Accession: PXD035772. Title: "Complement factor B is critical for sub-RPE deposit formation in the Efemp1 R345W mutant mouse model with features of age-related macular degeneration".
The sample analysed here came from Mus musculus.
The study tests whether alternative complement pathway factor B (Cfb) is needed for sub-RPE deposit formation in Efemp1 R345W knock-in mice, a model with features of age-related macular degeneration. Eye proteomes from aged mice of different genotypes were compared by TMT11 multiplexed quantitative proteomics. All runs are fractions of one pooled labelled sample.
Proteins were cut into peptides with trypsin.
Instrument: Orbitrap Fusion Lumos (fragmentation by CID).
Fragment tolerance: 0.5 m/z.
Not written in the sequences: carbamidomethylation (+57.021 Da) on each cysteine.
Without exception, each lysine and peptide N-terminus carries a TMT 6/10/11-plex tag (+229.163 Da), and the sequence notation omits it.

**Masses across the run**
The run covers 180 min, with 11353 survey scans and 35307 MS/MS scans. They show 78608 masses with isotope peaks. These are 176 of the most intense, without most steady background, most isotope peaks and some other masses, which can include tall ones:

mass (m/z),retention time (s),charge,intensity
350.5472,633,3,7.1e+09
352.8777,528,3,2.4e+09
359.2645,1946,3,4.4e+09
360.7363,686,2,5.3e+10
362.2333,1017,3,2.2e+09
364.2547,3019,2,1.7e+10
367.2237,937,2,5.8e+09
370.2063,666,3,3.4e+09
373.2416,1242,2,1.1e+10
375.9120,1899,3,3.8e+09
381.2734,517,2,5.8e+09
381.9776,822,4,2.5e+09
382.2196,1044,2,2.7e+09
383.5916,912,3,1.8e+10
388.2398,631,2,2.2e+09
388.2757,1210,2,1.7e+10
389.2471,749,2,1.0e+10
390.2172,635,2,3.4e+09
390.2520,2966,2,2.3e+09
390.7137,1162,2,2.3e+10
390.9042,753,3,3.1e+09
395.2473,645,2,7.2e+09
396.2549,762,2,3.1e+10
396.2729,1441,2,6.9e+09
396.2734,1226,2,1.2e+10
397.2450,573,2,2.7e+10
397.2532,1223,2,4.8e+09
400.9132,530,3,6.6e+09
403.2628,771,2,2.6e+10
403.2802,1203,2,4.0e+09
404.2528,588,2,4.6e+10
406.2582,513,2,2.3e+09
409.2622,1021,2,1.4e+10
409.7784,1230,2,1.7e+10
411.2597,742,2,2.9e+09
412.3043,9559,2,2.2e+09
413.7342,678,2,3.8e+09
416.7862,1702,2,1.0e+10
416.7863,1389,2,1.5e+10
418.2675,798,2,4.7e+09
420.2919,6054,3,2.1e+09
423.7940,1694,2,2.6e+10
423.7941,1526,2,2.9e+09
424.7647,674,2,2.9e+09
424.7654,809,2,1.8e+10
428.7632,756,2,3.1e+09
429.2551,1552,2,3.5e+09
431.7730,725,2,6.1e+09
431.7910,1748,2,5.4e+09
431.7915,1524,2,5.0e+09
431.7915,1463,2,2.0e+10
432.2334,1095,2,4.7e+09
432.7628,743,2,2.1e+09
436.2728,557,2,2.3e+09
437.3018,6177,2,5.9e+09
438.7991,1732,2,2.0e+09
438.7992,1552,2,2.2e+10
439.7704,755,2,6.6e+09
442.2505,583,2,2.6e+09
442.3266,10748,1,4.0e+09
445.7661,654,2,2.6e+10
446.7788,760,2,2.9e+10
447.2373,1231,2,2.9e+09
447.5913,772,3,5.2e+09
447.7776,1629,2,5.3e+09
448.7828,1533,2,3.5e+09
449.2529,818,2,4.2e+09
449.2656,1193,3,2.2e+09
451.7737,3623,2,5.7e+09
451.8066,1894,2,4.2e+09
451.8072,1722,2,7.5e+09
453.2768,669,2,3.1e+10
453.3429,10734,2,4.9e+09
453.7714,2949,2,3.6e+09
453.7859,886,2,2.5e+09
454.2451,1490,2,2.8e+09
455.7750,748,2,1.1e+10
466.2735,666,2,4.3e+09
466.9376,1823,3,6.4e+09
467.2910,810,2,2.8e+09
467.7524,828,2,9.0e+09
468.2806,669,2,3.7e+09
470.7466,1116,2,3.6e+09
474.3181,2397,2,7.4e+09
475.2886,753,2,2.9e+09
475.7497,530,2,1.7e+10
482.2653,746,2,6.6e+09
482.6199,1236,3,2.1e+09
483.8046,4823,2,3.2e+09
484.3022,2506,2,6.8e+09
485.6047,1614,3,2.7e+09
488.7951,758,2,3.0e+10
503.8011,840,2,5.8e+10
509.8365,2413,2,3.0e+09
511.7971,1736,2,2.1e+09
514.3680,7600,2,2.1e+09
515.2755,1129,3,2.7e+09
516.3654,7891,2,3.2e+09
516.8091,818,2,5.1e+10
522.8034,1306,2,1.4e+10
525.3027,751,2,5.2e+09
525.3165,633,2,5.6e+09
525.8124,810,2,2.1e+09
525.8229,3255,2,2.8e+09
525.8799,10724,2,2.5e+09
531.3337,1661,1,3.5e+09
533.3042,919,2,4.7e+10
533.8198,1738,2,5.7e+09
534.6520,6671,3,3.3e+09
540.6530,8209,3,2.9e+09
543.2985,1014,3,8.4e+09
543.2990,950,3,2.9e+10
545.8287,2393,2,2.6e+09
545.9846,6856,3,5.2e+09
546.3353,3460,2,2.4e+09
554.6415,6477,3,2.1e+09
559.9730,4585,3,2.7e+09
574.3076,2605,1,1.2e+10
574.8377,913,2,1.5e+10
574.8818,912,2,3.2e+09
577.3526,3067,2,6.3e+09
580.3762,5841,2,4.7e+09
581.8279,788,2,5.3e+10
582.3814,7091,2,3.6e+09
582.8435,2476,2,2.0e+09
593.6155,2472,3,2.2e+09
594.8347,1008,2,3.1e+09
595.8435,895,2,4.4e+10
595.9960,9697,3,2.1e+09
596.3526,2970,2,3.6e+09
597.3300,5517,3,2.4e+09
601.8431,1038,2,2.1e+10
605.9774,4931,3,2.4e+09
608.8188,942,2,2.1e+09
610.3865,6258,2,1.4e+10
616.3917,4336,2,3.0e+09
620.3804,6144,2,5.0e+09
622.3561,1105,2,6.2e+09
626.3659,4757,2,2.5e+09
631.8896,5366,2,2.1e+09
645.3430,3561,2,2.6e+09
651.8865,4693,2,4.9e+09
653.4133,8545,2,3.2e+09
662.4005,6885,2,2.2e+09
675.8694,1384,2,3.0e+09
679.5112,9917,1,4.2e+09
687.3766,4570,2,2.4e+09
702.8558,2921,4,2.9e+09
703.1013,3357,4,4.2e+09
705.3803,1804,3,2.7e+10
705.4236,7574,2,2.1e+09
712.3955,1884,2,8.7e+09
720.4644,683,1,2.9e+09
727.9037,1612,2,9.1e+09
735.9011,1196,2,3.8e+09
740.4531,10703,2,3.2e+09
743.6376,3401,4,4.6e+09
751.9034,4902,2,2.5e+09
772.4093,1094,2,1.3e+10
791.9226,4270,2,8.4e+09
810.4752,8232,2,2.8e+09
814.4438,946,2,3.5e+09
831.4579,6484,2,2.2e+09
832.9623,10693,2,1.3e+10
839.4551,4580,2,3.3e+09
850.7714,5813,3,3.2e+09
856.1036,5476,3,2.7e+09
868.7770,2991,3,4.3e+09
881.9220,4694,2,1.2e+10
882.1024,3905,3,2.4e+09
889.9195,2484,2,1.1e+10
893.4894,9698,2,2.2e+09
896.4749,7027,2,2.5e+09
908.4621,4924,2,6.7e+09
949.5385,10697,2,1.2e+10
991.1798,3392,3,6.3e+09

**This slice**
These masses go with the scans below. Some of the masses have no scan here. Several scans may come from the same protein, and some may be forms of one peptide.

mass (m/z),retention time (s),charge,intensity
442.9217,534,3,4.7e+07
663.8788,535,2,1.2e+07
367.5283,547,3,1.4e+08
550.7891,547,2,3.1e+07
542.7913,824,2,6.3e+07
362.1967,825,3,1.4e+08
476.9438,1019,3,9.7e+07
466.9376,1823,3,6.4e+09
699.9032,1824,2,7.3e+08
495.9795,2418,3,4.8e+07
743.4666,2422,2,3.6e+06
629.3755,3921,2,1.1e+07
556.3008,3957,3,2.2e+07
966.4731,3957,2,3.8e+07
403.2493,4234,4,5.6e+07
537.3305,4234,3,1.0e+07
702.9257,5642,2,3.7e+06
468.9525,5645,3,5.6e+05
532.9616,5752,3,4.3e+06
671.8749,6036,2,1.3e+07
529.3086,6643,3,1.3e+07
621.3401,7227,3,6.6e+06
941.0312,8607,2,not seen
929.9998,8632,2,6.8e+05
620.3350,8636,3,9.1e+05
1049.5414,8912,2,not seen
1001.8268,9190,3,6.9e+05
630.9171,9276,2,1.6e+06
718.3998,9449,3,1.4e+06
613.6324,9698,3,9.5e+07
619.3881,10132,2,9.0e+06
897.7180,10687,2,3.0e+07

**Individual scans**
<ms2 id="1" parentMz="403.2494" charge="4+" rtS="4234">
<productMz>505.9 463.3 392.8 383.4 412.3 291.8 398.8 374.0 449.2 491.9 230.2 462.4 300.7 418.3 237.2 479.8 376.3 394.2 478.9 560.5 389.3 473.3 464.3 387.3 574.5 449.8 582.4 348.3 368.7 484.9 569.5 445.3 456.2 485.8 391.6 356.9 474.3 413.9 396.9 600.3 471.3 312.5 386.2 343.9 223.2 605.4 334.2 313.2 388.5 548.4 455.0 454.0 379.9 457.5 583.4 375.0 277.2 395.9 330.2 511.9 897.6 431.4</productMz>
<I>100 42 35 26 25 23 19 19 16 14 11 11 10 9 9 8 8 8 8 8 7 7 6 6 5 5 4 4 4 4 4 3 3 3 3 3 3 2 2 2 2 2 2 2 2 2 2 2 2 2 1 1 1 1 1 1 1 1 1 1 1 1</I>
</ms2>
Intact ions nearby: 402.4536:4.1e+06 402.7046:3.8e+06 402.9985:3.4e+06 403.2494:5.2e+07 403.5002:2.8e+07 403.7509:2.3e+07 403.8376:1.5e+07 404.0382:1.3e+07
Fragment matches:
376.3 → y1 +K
463.3 → y2 +S
600.3 → y3 +H
300.7 → y3^2
413.9 → y5^2 +IL
471.3 → y6^2 +D
569.5 → y8^2 +PV
473.3 → b2 +SR
237.2 → b2^2
392.8 → b5^2 +PVD
449.2 → b6^2 +I
505.9 → b7^2 +L
574.5 → b8^2 +H
383.4 → b8^3
412.3 → b9^3 +S
582.4 → y3-H2O
462.4 → y6-H2O^2
560.5 → y8-H2O^2
456.2 → b2-NH3
398.8 → prec-H2O^4
464.3 → y2 13C
474.3 → b2 13C
583.4 → y3-H2O 13C
Top hit: SRPVDILHSK
Match probability: 99%
Source protein: Ermin (Ermn, Q5EBJ4)

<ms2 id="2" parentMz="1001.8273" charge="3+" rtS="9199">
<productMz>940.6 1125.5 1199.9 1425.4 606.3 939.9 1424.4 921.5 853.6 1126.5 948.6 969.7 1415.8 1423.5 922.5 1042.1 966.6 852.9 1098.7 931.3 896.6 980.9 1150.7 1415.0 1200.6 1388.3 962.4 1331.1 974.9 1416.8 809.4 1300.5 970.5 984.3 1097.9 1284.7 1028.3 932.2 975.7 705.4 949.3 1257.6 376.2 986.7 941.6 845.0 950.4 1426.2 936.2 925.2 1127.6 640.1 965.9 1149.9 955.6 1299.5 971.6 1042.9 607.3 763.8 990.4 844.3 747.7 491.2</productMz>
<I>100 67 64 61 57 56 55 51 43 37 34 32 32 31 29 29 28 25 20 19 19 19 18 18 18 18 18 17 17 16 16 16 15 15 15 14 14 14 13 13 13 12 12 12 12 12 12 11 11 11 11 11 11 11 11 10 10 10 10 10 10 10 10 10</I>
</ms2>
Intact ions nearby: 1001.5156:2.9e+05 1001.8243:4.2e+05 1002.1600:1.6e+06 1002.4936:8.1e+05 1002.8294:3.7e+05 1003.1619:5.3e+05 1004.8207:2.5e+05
Fragment matches:
921.5 → y7
640.1 → y8^2 +K
747.7 → y10^2 +TN
852.9 → y12^2 +PN
896.6 → y13^2 +S
939.9 → y14^2 +S
1199.9 → y18^2
1257.6 → y19^2 +D
1331.1 → y20^2 +F
491.2 → b2 +NF
606.3 → b3 +D
705.4 → b4 +V
1125.5 → b7 +SW(+31.99)D
1299.5 → b9 +SS
1042.1 → b14^2
607.3 → b3 13C
922.5 → y7 13C
1126.5 → b7 13C
Top hit: NFDVSW(+31.99)DSSPNTNKPCLNVYR
Match probability: 85%
Source protein: Mast cell carboxypeptidase A (Cpa3, P15089)

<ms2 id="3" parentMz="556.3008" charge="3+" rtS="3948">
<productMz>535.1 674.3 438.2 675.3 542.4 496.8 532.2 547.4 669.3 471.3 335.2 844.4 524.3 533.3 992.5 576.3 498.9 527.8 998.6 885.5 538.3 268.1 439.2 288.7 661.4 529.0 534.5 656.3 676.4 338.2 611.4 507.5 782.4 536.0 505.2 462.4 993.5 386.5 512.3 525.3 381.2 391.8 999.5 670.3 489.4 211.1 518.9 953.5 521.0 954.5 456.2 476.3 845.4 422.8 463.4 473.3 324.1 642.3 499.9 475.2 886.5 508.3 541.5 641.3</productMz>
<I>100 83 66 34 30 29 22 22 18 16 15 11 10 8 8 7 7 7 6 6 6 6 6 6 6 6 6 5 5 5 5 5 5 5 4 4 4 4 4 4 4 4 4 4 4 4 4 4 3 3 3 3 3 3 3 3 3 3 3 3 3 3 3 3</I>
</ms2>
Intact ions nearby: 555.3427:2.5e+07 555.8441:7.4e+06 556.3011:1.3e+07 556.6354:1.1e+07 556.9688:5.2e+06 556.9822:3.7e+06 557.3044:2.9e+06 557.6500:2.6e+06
Fragment matches:
475.2 → y4
532.2 → y5 +G
669.3 → y6 +H
335.2 → y6^2
782.4 → y7 +L
391.8 → y7^2
992.5 → y9 +PL
496.8 → y9^2
505.2 → b2 +M(+15.99)Q
576.3 → b3 +A
885.5 → b6 +VPL
998.6 → b7 +L
661.4 → b10^2 +HGE
533.3 → y5 13C
670.3 → y6 13C
886.5 → b6 13C
993.5 → y9 13C
999.5 → b7 13C
Top hit: M(+15.99)QAVPLLHGEGNR
Match probability: 99%
Source protein: Aryl-hydrocarbon-interacting protein-like 1 (Aipl1, Q924K1)

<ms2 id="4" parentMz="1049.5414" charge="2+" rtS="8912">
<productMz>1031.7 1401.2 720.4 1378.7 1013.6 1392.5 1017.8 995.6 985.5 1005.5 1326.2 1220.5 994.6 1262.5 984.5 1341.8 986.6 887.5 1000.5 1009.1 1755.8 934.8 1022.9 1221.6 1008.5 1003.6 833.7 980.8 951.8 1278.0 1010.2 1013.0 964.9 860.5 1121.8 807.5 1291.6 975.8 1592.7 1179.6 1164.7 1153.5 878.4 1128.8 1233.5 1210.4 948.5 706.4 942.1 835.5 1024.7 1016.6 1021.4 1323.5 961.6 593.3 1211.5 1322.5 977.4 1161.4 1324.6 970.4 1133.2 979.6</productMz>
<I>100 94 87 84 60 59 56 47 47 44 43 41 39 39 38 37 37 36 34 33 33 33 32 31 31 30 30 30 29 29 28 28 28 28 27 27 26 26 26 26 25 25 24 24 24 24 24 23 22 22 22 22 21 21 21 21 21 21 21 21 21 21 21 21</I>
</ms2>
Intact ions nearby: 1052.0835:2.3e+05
Fragment matches:
720.4 → y7
835.5 → y8 +D
1005.5 → y10 +AV
1220.5 → y12 +TN
1291.6 → y13 +A
1392.5 → y14 +T
1592.7 → y16 +SI
1755.8 → y17 +Y
593.3 → b3 +IYS
706.4 → b4 +I
807.5 → b5 +T
979.6 → b7 +AT
1164.7 → b9 +NA
1378.7 → b11 +VD
860.5 → b6-H2O
961.6 → b7-H2O
878.4 → b6 or y17^2
1221.6 → y12 13C
Top hit: IYSITATNAVDGVAASCR
Match probability: 99%
Source protein: Endosome/lysosome-associated apoptosis and autophagy regulator family member 2 (Elapor2, Q3UZV7)

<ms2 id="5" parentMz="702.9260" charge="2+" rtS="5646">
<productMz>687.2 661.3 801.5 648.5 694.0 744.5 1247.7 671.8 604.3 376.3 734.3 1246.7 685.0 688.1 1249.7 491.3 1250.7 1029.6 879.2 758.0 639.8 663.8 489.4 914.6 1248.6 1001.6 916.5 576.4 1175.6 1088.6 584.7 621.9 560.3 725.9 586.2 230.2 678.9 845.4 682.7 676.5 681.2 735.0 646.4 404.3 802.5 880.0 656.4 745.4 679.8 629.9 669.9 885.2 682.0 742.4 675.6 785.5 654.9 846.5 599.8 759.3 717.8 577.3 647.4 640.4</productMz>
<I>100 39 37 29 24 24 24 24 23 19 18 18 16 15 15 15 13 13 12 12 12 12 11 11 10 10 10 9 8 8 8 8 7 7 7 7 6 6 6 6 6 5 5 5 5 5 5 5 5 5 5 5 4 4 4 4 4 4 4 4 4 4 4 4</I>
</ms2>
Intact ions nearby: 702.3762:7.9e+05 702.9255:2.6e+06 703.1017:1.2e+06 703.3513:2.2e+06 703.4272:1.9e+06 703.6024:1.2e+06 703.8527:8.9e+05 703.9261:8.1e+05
Fragment matches:
376.3 → y1 +K
489.4 → y2 +L
560.3 → y3 +A
647.4 → y4 +S
744.5 → y5 +P
801.5 → y6 +G
914.6 → y7 +L
1001.6 → y8 +S
1088.6 → y9 +S
404.3 → b2 +SS
491.3 → b3 +S
604.3 → b4 +L
661.3 → b5 +G
845.4 → b7 +PS
916.5 → b8 +A
1029.6 → b9 +L
586.2 → b4-H2O
576.4 → a4
694.0 → prec-H2O^2
745.4 → y5 13C
802.5 → y6 13C
846.5 → b7 13C
Top hit: SSSLGPSALK
Match probability: 99%
Source protein: DNA/RNA-binding protein KIN17 (Kin, Q8K339)

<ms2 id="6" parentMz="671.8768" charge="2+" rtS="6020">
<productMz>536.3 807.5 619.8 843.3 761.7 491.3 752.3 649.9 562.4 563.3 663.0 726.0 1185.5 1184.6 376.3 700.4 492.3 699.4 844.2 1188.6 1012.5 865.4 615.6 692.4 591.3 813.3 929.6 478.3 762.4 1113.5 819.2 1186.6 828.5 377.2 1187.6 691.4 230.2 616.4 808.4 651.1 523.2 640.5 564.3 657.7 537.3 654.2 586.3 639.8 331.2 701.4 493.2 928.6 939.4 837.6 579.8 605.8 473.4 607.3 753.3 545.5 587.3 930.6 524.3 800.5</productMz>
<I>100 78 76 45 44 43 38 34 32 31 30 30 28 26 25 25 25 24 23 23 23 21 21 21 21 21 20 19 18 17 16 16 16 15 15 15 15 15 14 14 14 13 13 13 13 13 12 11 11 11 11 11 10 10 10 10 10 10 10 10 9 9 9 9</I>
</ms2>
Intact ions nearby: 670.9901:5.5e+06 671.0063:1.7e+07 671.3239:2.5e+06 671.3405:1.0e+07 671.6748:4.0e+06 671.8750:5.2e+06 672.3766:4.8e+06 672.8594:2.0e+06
Fragment matches:
376.3 → y1 +K
536.3 → y2 +C
752.3 → y4 +TD
865.4 → y5 +I
1012.5 → y6 +F
331.2 → b1 +T
478.3 → b2 +F
591.3 → b3 +I
692.4 → b4 +T
807.5 → b5 +D
939.4 → a6
663.0 → prec-H2O^2
537.3 → y2 13C
753.3 → y4 13C
808.4 → b5 13C
Top hit: TFITDCK
Match probability: 99%
Source protein: T-complex protein 1 subunit gamma (Cct3, P80318)

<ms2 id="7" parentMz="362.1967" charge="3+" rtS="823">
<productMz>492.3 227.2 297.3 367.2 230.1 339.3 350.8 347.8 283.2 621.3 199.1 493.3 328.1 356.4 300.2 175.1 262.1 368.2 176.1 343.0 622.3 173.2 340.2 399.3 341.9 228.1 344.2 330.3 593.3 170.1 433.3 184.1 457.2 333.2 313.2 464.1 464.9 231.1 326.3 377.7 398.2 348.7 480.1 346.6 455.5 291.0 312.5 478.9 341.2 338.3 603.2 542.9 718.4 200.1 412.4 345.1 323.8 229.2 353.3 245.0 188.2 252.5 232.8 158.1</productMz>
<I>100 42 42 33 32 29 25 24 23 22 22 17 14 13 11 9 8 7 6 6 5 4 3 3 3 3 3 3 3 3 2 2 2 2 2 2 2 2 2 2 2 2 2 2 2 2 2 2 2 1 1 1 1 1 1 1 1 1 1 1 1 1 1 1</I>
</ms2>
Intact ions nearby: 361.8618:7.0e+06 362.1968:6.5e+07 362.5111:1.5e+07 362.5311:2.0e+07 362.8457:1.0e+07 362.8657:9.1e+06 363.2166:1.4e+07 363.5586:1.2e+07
Fragment matches:
175.1 → y1 +R
262.1 → y2 +S
492.3 → y4 +MV
621.3 → y5 +E
367.2 → b1 +H
184.1 → b1^2
593.3 → b3 +PE
297.3 → b3^2
350.8 → y6-H2O^2
339.3 → a1
356.4 → prec-H2O^3
368.2 → b1 13C
493.3 → y4 13C
622.3 → y5 13C
Top hit: HPEMVSR
Match probability: 95%
Source protein: Mast cell carboxypeptidase A (Cpa3, P15089)

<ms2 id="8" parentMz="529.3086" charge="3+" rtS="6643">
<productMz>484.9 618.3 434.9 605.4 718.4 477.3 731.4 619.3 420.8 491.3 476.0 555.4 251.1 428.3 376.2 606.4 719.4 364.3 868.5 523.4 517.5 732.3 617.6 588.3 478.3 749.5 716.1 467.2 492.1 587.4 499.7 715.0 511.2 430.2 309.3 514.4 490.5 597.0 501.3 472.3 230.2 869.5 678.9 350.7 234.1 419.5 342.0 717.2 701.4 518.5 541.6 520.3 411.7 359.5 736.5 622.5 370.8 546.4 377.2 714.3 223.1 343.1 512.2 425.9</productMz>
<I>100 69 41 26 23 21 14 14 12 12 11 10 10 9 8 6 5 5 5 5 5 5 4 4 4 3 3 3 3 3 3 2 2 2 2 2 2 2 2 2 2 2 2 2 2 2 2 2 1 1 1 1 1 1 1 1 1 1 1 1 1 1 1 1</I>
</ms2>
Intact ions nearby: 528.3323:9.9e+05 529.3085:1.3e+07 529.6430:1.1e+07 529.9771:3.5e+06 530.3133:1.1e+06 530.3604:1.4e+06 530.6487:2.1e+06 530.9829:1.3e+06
Fragment matches:
376.2 → y1 +K
477.3 → y2 +T
605.4 → y3 +Q
718.4 → y4 +L
428.3 → y5^2 +H
484.9 → y6^2 +L
618.3 → b3 +ICD
731.4 → b4 +L
868.5 → b5 +H
434.9 → b5^2
491.3 → b6^2 +L
555.4 → b7^2 +Q
587.4 → y3-H2O
588.3 → y3-NH3
476.0 → y6-H2O^2
377.2 → y1 13C
478.3 → y2 13C
606.4 → y3 13C
619.3 → b3 13C
719.4 → y4 13C
732.3 → b4 13C
869.5 → b5 13C
Top hit: ICDLHLQTK
Match probability: 99%
Source protein: Interferon-activable protein 202 (Ifi202, Q9R002)

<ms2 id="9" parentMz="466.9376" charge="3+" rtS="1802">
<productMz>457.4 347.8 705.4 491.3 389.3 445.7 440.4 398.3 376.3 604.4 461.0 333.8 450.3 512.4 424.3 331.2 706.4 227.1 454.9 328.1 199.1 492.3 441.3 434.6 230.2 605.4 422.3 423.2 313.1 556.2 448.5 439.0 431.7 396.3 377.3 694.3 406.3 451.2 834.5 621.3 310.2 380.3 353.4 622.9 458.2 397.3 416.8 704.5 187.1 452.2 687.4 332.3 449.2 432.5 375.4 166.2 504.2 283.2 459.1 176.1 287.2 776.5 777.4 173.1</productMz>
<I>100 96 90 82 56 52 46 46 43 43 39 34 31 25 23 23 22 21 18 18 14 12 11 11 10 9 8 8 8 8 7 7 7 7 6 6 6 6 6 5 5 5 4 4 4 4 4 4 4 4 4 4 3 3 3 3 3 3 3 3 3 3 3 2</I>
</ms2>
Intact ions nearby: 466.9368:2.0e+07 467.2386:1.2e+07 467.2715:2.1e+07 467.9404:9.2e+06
Fragment matches:
376.3 → y1 +K
491.3 → y2 +D
604.4 → y3 +L
705.4 → y4 +T
353.4 → y4^2
834.5 → y5 +E
331.2 → b1 +T
283.2 → b3^2 +HP
694.3 → b4 +E
347.8 → b4^2
398.3 → b5^2 +T
454.9 → b6^2 +L
512.4 → b7^2 +D
687.4 → y4-H2O
450.3 → b2-H2O
389.3 → b5-H2O^2
445.7 → b6-H2O^2
440.4 → a2
461.0 → prec-H2O^3
377.3 → y1 13C
451.2 → b2-H2O 13C
492.3 → y2 13C
605.4 → y3 13C
706.4 → y4 13C
Top hit: THPETLDK
Match probability: 99%
Source protein: Myoglobin (Mb, P04247)

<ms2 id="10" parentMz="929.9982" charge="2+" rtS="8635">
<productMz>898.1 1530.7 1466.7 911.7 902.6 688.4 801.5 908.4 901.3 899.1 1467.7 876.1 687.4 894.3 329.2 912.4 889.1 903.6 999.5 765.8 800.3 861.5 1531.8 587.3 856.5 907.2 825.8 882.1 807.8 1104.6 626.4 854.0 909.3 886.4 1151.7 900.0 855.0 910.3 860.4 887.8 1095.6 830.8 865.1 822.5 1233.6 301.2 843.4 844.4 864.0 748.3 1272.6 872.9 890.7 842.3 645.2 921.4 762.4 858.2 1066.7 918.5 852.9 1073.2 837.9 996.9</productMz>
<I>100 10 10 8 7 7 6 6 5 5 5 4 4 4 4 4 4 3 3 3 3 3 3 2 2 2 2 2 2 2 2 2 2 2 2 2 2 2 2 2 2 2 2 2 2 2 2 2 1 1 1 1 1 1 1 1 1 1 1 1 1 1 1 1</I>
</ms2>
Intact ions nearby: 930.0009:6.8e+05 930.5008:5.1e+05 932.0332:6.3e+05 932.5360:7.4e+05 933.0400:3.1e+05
Fragment matches:
587.3 → y5
688.4 → y6 +T
801.5 → y7 +L
902.6 → y8 +T
999.5 → y9 +P
1530.7 → y14
765.8 → y14^2
329.2 → b1 +V
626.4 → b4 +PAE
1272.6 → b10
903.6 → y8 13C
1531.8 → y14 13C
Top hit: VPAESM(+15.99)PTLTPAFPR
Match probability: 90%
Source protein: Lysine-specific demethylase 3B (Kdm3b, Q6ZPY7)

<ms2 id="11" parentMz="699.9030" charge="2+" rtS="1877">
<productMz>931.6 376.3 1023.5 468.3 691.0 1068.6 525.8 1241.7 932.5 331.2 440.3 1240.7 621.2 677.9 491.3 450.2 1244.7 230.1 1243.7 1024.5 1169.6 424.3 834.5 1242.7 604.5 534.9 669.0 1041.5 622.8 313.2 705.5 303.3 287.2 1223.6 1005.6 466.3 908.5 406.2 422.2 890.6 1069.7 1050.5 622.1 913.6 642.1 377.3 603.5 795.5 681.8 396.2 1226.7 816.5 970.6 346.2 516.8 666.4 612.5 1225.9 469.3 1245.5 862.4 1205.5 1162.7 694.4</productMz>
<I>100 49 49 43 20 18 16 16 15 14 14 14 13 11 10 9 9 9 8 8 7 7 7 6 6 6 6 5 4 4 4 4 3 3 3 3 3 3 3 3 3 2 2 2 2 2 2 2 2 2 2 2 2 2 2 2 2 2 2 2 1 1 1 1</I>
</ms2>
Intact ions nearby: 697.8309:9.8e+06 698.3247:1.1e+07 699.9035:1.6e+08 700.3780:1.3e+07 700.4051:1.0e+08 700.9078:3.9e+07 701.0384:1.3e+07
Same neutral mass as scan 9, at another charge. Shared peaks include scan 9's b1, b4, y1, y2, y3, y4 and y5.
Fragment matches:
376.3 → y1 +K
491.3 → y2 +D
604.5 → y3 +L
705.5 → y4 +T
834.5 → y5 +E
931.6 → y6 +P
466.3 → y6^2
1068.6 → y7 +H
534.9 → y7^2
331.2 → b1 +T
468.3 → b2 +H
694.4 → b4 +PE
795.5 → b5 +T
908.5 → b6 +L
1023.5 → b7 +D
816.5 → y5-H2O
913.6 → y6-H2O
1050.5 → y7-H2O
525.8 → y7-H2O^2
450.2 → b2-H2O
890.6 → b6-H2O
1005.6 → b7-H2O
303.3 → a1
440.3 → a2
691.0 → prec-H2O^2
377.3 → y1 13C
469.3 → b2 13C
932.5 → y6 13C
1024.5 → b7 13C
1069.7 → y7 13C
Top hit: THPETLDK
Match probability: 99%
Source protein: Myoglobin (Mb, P04247)

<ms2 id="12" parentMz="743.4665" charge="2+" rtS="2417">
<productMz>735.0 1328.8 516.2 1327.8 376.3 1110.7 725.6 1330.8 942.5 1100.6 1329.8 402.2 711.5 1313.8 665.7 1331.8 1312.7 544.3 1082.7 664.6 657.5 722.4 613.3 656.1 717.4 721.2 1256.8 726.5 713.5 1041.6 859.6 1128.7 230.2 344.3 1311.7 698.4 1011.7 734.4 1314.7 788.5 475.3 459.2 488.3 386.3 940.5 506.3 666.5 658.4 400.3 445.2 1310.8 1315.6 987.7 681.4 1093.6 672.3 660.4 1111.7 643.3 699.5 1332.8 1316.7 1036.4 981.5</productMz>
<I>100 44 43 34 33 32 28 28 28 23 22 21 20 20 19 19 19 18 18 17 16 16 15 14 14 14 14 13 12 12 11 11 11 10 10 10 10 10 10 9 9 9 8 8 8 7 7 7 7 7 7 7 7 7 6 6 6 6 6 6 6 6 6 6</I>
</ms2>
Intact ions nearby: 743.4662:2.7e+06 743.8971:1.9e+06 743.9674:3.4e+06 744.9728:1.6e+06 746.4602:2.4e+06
Fragment matches:
376.3 → y1 +K
475.3 → y2 +V
660.4 → y4 +NA
717.4 → y5 +G
788.5 → y6 +A
859.6 → y7 +A
987.7 → y8 +Q
1100.6 → y9 +L
386.3 → b1 +R
698.4 → b4 +LQA
940.5 → b7 +AGN
1011.7 → b8 +A
506.3 → b8^2
1110.7 → b9 +V
643.3 → y4-NH3
681.4 → b4-NH3
1093.6 → b9-NH3
734.4 → prec-H2O^2
1111.7 → b9 13C
Top hit: RLQAAGNAVK
Match probability: 99%
Source protein: Talin-1 (Tln1, P26039)

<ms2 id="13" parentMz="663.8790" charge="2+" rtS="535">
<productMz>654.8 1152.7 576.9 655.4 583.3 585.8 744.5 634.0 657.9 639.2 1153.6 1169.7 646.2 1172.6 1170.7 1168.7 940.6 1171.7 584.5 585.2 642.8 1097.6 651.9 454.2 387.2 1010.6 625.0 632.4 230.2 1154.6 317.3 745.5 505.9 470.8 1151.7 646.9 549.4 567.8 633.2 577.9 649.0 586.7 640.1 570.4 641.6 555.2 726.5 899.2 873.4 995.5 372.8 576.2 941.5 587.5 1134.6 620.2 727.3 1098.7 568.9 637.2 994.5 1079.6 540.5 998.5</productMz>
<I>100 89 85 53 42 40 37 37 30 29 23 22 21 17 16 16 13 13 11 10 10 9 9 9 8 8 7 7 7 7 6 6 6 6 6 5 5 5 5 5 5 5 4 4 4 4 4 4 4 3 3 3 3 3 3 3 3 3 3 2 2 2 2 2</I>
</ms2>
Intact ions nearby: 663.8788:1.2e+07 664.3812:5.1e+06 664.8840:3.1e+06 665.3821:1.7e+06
Fragment matches:
387.2 → y3 +PDR
744.5 → y4 +K
372.8 → y4^2
873.4 → y5 +E
1010.6 → y6 +H
505.9 → y6^2
317.3 → b1 +S
454.2 → b2 +H
583.3 → b3 +E
940.6 → b4 +K
1152.7 → b6 +PD
576.9 → b6^2
726.5 → y4-H2O
1134.6 → b6-H2O
654.8 → prec-H2O^2
745.5 → y4 13C
941.5 → b4 13C
1153.6 → b6 13C
Top hit: SHEKPDR
Match probability: 90%
Source protein: Polyglutamine-binding protein 1 (Pqbp1, Q91VJ5)

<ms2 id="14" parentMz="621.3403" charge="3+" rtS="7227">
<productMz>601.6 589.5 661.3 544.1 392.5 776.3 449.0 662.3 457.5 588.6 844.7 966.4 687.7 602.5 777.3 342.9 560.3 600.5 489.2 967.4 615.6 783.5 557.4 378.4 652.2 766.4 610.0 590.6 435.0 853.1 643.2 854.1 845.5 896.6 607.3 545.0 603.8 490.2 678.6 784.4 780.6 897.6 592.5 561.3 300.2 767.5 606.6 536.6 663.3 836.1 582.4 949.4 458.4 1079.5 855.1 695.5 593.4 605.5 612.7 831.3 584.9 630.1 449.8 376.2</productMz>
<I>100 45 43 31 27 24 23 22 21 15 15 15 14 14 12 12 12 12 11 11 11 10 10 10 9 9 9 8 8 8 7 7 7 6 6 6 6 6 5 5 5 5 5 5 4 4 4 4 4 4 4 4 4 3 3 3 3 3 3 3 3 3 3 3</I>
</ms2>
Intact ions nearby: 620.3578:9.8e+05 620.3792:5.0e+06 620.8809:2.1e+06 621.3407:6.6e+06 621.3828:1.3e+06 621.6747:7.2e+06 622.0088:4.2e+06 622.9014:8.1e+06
Fragment matches:
489.2 → y4
560.3 → y5 +A
661.3 → y6 +T
776.3 → y7 +D
966.4 → y8 +W(+3.99)
1079.5 → y9 +I
300.2 → b3^2 +RVN
783.5 → b5 +LA
392.5 → b5^2
896.6 → b6 +I
449.0 → b6^2
544.1 → b7^2 +W(+3.99)
601.6 → b8^2 +D
652.2 → b9^2 +T
687.7 → b10^2 +A
844.7 → b13^2 +GQE
949.4 → y8-NH3
582.4 → b3-NH3
695.5 → b4-NH3
766.4 → b5-NH3
615.6 → prec-H2O^3
561.3 → y5 13C
662.3 → y6 13C
767.5 → b5-NH3 13C
777.3 → y7 13C
784.4 → b5 13C
897.6 → b6 13C
967.4 → y8 13C
Top hit: RVNLAIW(+3.99)DTAGQER
Match probability: 90%
Source protein: Ras-related protein Rab-21 (Rab21, P35282)

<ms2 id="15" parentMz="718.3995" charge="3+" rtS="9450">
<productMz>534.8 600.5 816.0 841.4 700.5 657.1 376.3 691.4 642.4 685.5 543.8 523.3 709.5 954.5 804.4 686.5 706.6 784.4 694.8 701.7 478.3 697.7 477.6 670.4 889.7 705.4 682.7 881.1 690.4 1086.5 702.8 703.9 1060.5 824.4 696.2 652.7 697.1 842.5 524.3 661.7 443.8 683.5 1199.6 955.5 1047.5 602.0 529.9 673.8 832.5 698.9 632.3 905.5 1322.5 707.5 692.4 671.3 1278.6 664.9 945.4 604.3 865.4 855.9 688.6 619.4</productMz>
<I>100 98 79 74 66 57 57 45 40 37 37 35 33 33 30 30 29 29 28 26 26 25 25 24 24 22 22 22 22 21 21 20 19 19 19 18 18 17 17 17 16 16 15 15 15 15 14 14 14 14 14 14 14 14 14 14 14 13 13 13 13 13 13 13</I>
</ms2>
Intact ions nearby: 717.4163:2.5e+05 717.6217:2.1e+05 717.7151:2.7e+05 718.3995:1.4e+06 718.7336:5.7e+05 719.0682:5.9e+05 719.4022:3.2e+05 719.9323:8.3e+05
Fragment matches:
376.3 → y1 +K
523.3 → y2 +F
670.4 → y3 +M(+15.99)
784.4 → y4 +N
841.4 → y5 +G
954.5 → y6 +I
642.4 → b4
1086.5 → b8
543.8 → b8^2
1199.6 → b9 +I
600.5 → b9^2
657.1 → b10^2 +I
685.5 → b11^2 +G
816.0 → b13^2 +NM(+15.99)
824.4 → y5-NH3
534.8 → y7^2 or b8-H2O^2
889.7 → b14^2 or y14-H2O^2
671.3 → y3 13C
842.5 → y5 13C
Top hit: QVGQPM(+15.99)SIIIGNM(+15.99)FK
Match probability: 99%
Source protein: Aryl-hydrocarbon-interacting protein-like 1 (Aipl1, Q924K1)

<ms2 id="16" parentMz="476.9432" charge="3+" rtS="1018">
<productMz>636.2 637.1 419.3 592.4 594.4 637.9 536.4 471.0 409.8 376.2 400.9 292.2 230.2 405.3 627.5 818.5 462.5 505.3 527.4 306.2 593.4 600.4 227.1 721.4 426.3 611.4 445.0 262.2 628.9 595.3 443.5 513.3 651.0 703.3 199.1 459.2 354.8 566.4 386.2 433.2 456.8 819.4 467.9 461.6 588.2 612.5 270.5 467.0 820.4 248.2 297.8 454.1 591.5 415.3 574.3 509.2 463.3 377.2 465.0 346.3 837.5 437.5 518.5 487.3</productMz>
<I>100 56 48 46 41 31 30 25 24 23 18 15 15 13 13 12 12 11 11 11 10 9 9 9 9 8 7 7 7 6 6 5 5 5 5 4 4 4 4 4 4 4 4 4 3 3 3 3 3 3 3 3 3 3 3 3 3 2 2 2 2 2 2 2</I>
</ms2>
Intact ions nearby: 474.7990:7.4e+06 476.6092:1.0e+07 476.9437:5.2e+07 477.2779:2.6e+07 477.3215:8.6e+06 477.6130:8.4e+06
Fragment matches:
376.2 → y1 +K
505.3 → y2 +E
592.4 → y3 +S
721.4 → y4 +E
818.5 → y5 +P
409.8 → y5^2
386.2 → b1 +R
611.4 → b4 +GPA
306.2 → b4^2
354.8 → b5^2 +P
837.5 → b6 +E
419.3 → b6^2
527.4 → b8^2 +SE
487.3 → y2-H2O
574.3 → y3-H2O
400.9 → y5-H2O^2
426.3 → b2-NH3
415.3 → a2
471.0 → prec-H2O^3
377.2 → y1 13C
593.4 → y3 13C
612.5 → b4 13C
819.4 → y5 13C
Top hit: RGPAPESEK
Match probability: 99%
Source protein: Mast cell carboxypeptidase A (Cpa3, P15089)

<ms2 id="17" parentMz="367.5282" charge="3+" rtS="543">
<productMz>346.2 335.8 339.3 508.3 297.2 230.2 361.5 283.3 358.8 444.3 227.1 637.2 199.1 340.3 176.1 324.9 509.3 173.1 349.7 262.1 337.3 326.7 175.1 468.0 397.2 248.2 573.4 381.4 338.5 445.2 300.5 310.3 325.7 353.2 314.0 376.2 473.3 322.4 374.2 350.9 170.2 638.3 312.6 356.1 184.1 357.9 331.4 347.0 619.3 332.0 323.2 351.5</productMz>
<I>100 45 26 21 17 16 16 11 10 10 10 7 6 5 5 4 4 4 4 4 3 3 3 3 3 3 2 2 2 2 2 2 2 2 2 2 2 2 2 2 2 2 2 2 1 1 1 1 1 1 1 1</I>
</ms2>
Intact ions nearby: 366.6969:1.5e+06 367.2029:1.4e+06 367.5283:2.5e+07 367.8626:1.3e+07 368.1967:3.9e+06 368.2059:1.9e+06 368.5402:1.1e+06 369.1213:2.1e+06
Against scan 7, the neutral mass is about 15.99 Da heavier. Shared peaks include scan 7's b3^2, y1 and y2. Shifted by that mass: scan 7's y4 to 508.3, y5 to 637.2.
Fragment matches:
175.1 → y1 +R
262.1 → y2 +S
508.3 → y4 +M(+15.99)V
637.2 → y5 +E
297.2 → b3^2 +HPE
358.8 → y6-H2O^2
339.3 → a1
509.3 → y4 13C
638.3 → y5 13C
Top hit: HPEM(+15.99)VSR
Match probability: 98%
Source protein: Mast cell carboxypeptidase A (Cpa3, P15089)

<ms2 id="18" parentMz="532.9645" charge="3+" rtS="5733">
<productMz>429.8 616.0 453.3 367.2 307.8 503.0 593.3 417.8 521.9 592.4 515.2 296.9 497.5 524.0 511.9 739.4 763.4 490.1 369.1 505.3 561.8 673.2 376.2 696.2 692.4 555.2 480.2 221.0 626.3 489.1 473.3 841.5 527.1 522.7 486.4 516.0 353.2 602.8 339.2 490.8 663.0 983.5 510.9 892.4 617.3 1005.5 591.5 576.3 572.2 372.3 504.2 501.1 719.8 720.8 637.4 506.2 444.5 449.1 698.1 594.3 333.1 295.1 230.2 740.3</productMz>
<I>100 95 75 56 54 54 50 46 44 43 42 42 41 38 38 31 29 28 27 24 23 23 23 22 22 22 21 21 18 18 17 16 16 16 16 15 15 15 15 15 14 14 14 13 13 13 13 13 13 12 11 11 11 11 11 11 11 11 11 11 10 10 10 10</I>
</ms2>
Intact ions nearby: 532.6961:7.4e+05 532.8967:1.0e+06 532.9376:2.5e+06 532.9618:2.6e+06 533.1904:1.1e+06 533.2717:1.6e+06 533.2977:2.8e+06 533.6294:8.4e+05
Fragment matches:
333.1 → y3 +GTR
480.2 → y4 +M(+15.99)
593.3 → y5 +L
692.4 → y6 +V
763.4 → y7 +A
892.4 → y8 +E
1005.5 → y9 +L
616.0 → y11^2 +PQ
367.2 → b1 +H
592.4 → b3 +PQ
296.9 → b3^2
353.2 → b4^2 +L
417.8 → b5^2 +E
453.3 → b6^2 +A
503.0 → b7^2 +V
339.2 → a1
527.1 → prec-H2O^3
594.3 → y5 13C
Top hit: HPQLEAVLM(+15.99)GTR
Match probability: 90%
Source protein: FAD synthase (Flad1, Q8R123)

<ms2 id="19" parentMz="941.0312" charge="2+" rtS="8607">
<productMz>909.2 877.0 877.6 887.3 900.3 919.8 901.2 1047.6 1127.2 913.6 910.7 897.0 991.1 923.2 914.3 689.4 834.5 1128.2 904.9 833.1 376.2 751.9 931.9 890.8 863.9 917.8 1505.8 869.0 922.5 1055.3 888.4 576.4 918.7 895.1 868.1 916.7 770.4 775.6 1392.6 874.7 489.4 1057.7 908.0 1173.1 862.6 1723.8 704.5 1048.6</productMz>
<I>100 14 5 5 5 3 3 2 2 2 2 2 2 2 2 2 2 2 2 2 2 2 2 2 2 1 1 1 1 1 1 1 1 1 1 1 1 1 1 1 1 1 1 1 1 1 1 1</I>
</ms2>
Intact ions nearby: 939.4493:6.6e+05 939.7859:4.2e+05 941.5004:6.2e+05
Fragment matches: no ion series assigned
Top hit: LVM(+15.99)M(+15.99)EQIAQSLK
Match probability: 90%
Source protein: Conserved oligomeric Golgi complex subunit 3 (Cog3, Q8CI04)

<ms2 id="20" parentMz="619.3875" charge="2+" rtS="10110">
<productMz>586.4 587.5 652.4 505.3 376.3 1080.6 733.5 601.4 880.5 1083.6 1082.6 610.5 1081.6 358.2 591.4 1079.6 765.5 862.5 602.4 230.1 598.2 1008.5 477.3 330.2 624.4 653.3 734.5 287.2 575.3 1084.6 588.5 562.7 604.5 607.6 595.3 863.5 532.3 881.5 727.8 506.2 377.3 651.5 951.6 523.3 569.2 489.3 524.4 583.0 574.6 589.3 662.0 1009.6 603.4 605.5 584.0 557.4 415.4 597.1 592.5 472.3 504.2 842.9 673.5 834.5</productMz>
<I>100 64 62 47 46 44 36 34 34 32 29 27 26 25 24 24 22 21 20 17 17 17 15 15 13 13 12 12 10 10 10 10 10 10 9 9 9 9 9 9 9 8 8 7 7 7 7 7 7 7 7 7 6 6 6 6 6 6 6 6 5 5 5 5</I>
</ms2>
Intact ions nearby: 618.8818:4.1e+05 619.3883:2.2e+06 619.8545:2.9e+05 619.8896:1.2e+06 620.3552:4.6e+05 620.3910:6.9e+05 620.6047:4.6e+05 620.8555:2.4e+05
Fragment matches:
376.3 → y1 +K
489.3 → y2 +L
586.4 → y3 +P
733.5 → y4 +F
880.5 → y5 +F
951.6 → y6 +A
287.2 → b1 +G
358.2 → b2 +A
505.3 → b3 +F
652.4 → b4 +F
862.5 → b6 +PL
472.3 → y2-NH3
330.2 → a2
477.3 → a3
624.4 → a4
834.5 → a6
610.5 → prec-H2O^2
377.3 → y1 13C
506.2 → b3 13C
653.3 → b4 13C
734.5 → y4 13C
881.5 → y5 13C
Top hit: GAFFPLK
Match probability: 99%
Source protein: Phospholipid transfer protein (Pltp, P55065)

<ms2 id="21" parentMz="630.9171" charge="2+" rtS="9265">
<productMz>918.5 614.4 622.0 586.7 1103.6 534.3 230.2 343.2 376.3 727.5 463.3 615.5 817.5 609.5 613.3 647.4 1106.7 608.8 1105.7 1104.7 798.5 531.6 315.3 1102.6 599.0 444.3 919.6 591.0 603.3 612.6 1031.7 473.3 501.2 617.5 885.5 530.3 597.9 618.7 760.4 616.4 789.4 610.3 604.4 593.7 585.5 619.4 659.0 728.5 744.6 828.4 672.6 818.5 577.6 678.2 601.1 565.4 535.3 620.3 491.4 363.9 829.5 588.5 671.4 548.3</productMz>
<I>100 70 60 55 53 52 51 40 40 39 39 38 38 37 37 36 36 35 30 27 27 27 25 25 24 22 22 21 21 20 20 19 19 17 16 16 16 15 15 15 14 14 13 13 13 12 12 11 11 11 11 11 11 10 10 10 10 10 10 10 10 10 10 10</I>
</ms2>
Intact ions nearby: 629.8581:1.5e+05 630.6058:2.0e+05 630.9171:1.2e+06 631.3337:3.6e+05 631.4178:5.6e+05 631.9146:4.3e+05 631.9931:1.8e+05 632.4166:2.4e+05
Fragment matches:
376.3 → y1 +K
463.3 → y2 +S
534.3 → y3 +A
647.4 → y4 +L
760.4 → y5 +L
817.5 → y6 +G
918.5 → y7 +T
343.2 → b1 +I
444.3 → b2 +T
501.2 → b3 +G
614.4 → b4 +L
727.5 → b5 +L
798.5 → b6 +A
885.5 → b7 +S
473.3 → a3
315.3 → a1 or y4-H2O^2
622.0 → prec-H2O^2
535.3 → y3 13C
728.5 → b5 13C
818.5 → y6 13C
919.6 → y7 13C
Top hit: ITGLLASK
Match probability: 99%
Source protein: PHD finger protein 20-like protein 1 (Phf20l1, Q8CCJ9)

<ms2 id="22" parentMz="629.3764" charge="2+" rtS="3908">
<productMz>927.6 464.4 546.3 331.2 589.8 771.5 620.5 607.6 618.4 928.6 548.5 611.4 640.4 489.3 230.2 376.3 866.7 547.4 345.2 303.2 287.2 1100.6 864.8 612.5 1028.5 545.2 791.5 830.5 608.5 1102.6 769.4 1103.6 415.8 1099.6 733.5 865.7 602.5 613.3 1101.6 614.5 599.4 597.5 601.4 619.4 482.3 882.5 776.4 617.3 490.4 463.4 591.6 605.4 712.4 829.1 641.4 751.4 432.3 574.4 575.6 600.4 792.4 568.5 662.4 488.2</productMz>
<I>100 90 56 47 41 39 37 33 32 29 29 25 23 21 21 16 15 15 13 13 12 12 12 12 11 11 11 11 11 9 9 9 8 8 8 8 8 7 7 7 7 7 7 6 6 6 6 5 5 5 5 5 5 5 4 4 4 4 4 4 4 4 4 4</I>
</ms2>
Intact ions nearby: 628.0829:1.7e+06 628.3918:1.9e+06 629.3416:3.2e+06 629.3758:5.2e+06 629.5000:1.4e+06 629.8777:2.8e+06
Fragment matches:
376.3 → y1 +K
489.3 → y2 +I
618.4 → y3 +E
733.5 → y4 +D
830.5 → y5 +P
415.8 → y5^2
927.6 → y6 +P
464.4 → y6^2
331.2 → b1 +T
640.4 → b4 +PPD
769.4 → b5 +E
882.5 → b6 +I
601.4 → y3-NH3
751.4 → b5-H2O
303.2 → a1
620.5 → prec-H2O^2
490.4 → y2 13C
619.4 → y3 13C
641.4 → b4 13C
928.6 → y6 13C
Top hit: TPPDEIK
Match probability: 99%
Source protein: SCY1-like protein 2 (Scyl2, Q8CFE4)

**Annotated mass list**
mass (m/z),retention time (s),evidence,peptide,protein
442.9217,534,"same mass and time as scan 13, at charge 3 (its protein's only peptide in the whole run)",SHEKPDR,Pqbp1 (rests on one peptide)
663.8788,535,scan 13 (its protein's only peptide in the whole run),SHEKPDR,Pqbp1 (rests on one peptide)
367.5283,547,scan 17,HPEM(+15.99)VSR,Cpa3
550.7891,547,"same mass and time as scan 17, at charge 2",HPEM(+15.99)VSR,Cpa3
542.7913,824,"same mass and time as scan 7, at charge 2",HPEMVSR,Cpa3
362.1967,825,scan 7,HPEMVSR,Cpa3
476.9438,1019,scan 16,RGPAPESEK,Cpa3
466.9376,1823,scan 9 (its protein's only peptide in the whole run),THPETLDK,Mb (rests on one peptide)
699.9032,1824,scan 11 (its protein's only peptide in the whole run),THPETLDK,Mb (rests on one peptide)
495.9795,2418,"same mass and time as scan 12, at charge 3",RLQAAGNAVK,Tln1
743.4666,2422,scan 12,RLQAAGNAVK,Tln1
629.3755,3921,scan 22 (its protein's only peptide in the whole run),TPPDEIK,Scyl2 (rests on one peptide)
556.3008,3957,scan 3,M(+15.99)QAVPLLHGEGNR,Aipl1
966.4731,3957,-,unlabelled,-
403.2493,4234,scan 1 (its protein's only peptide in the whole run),SRPVDILHSK,Ermn (rests on one peptide)
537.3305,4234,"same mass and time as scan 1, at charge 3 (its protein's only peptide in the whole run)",SRPVDILHSK,Ermn (rests on one peptide)
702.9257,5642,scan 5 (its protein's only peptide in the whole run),SSSLGPSALK,Kin (rests on one peptide)
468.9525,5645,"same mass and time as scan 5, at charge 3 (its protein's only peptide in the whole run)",SSSLGPSALK,Kin (rests on one peptide)
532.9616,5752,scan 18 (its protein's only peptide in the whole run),HPQLEAVLM(+15.99)GTR,Flad1 (rests on one peptide)
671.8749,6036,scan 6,TFITDCK,Cct3
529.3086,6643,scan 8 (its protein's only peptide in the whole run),ICDLHLQTK,Ifi202 (rests on one peptide)
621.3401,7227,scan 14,RVNLAIW(+3.99)DTAGQER,Rab21
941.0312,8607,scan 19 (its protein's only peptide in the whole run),LVM(+15.99)M(+15.99)EQIAQSLK,Cog3 (rests on one peptide)
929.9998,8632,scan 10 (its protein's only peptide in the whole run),VPAESM(+15.99)PTLTPAFPR,Kdm3b (rests on one peptide)
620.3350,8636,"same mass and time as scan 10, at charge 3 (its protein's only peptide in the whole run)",VPAESM(+15.99)PTLTPAFPR,Kdm3b (rests on one peptide)
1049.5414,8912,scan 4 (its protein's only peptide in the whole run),IYSITATNAVDGVAASCR,Elapor2 (rests on one peptide)
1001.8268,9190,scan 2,NFDVSW(+31.99)DSSPNTNKPCLNVYR,Cpa3
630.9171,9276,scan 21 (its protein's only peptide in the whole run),ITGLLASK,Phf20l1 (rests on one peptide)
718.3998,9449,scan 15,QVGQPM(+15.99)SIIIGNM(+15.99)FK,Aipl1
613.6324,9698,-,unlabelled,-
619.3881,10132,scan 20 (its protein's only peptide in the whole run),GAFFPLK,Pltp (rests on one peptide)
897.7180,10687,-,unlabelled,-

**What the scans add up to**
- Scans 2, 7, 16 and 17: 3 peptides of Mast cell carboxypeptidase A (Cpa3, P15089). These scans cover residues 136-142 and 253-281 of its 417 residues.
- Scans 3 and 15: 2 peptides of Aryl-hydrocarbon-interacting protein-like 1 (Aipl1, Q924K1). These scans cover residues 54-68 and 175-187 of its 328 residues.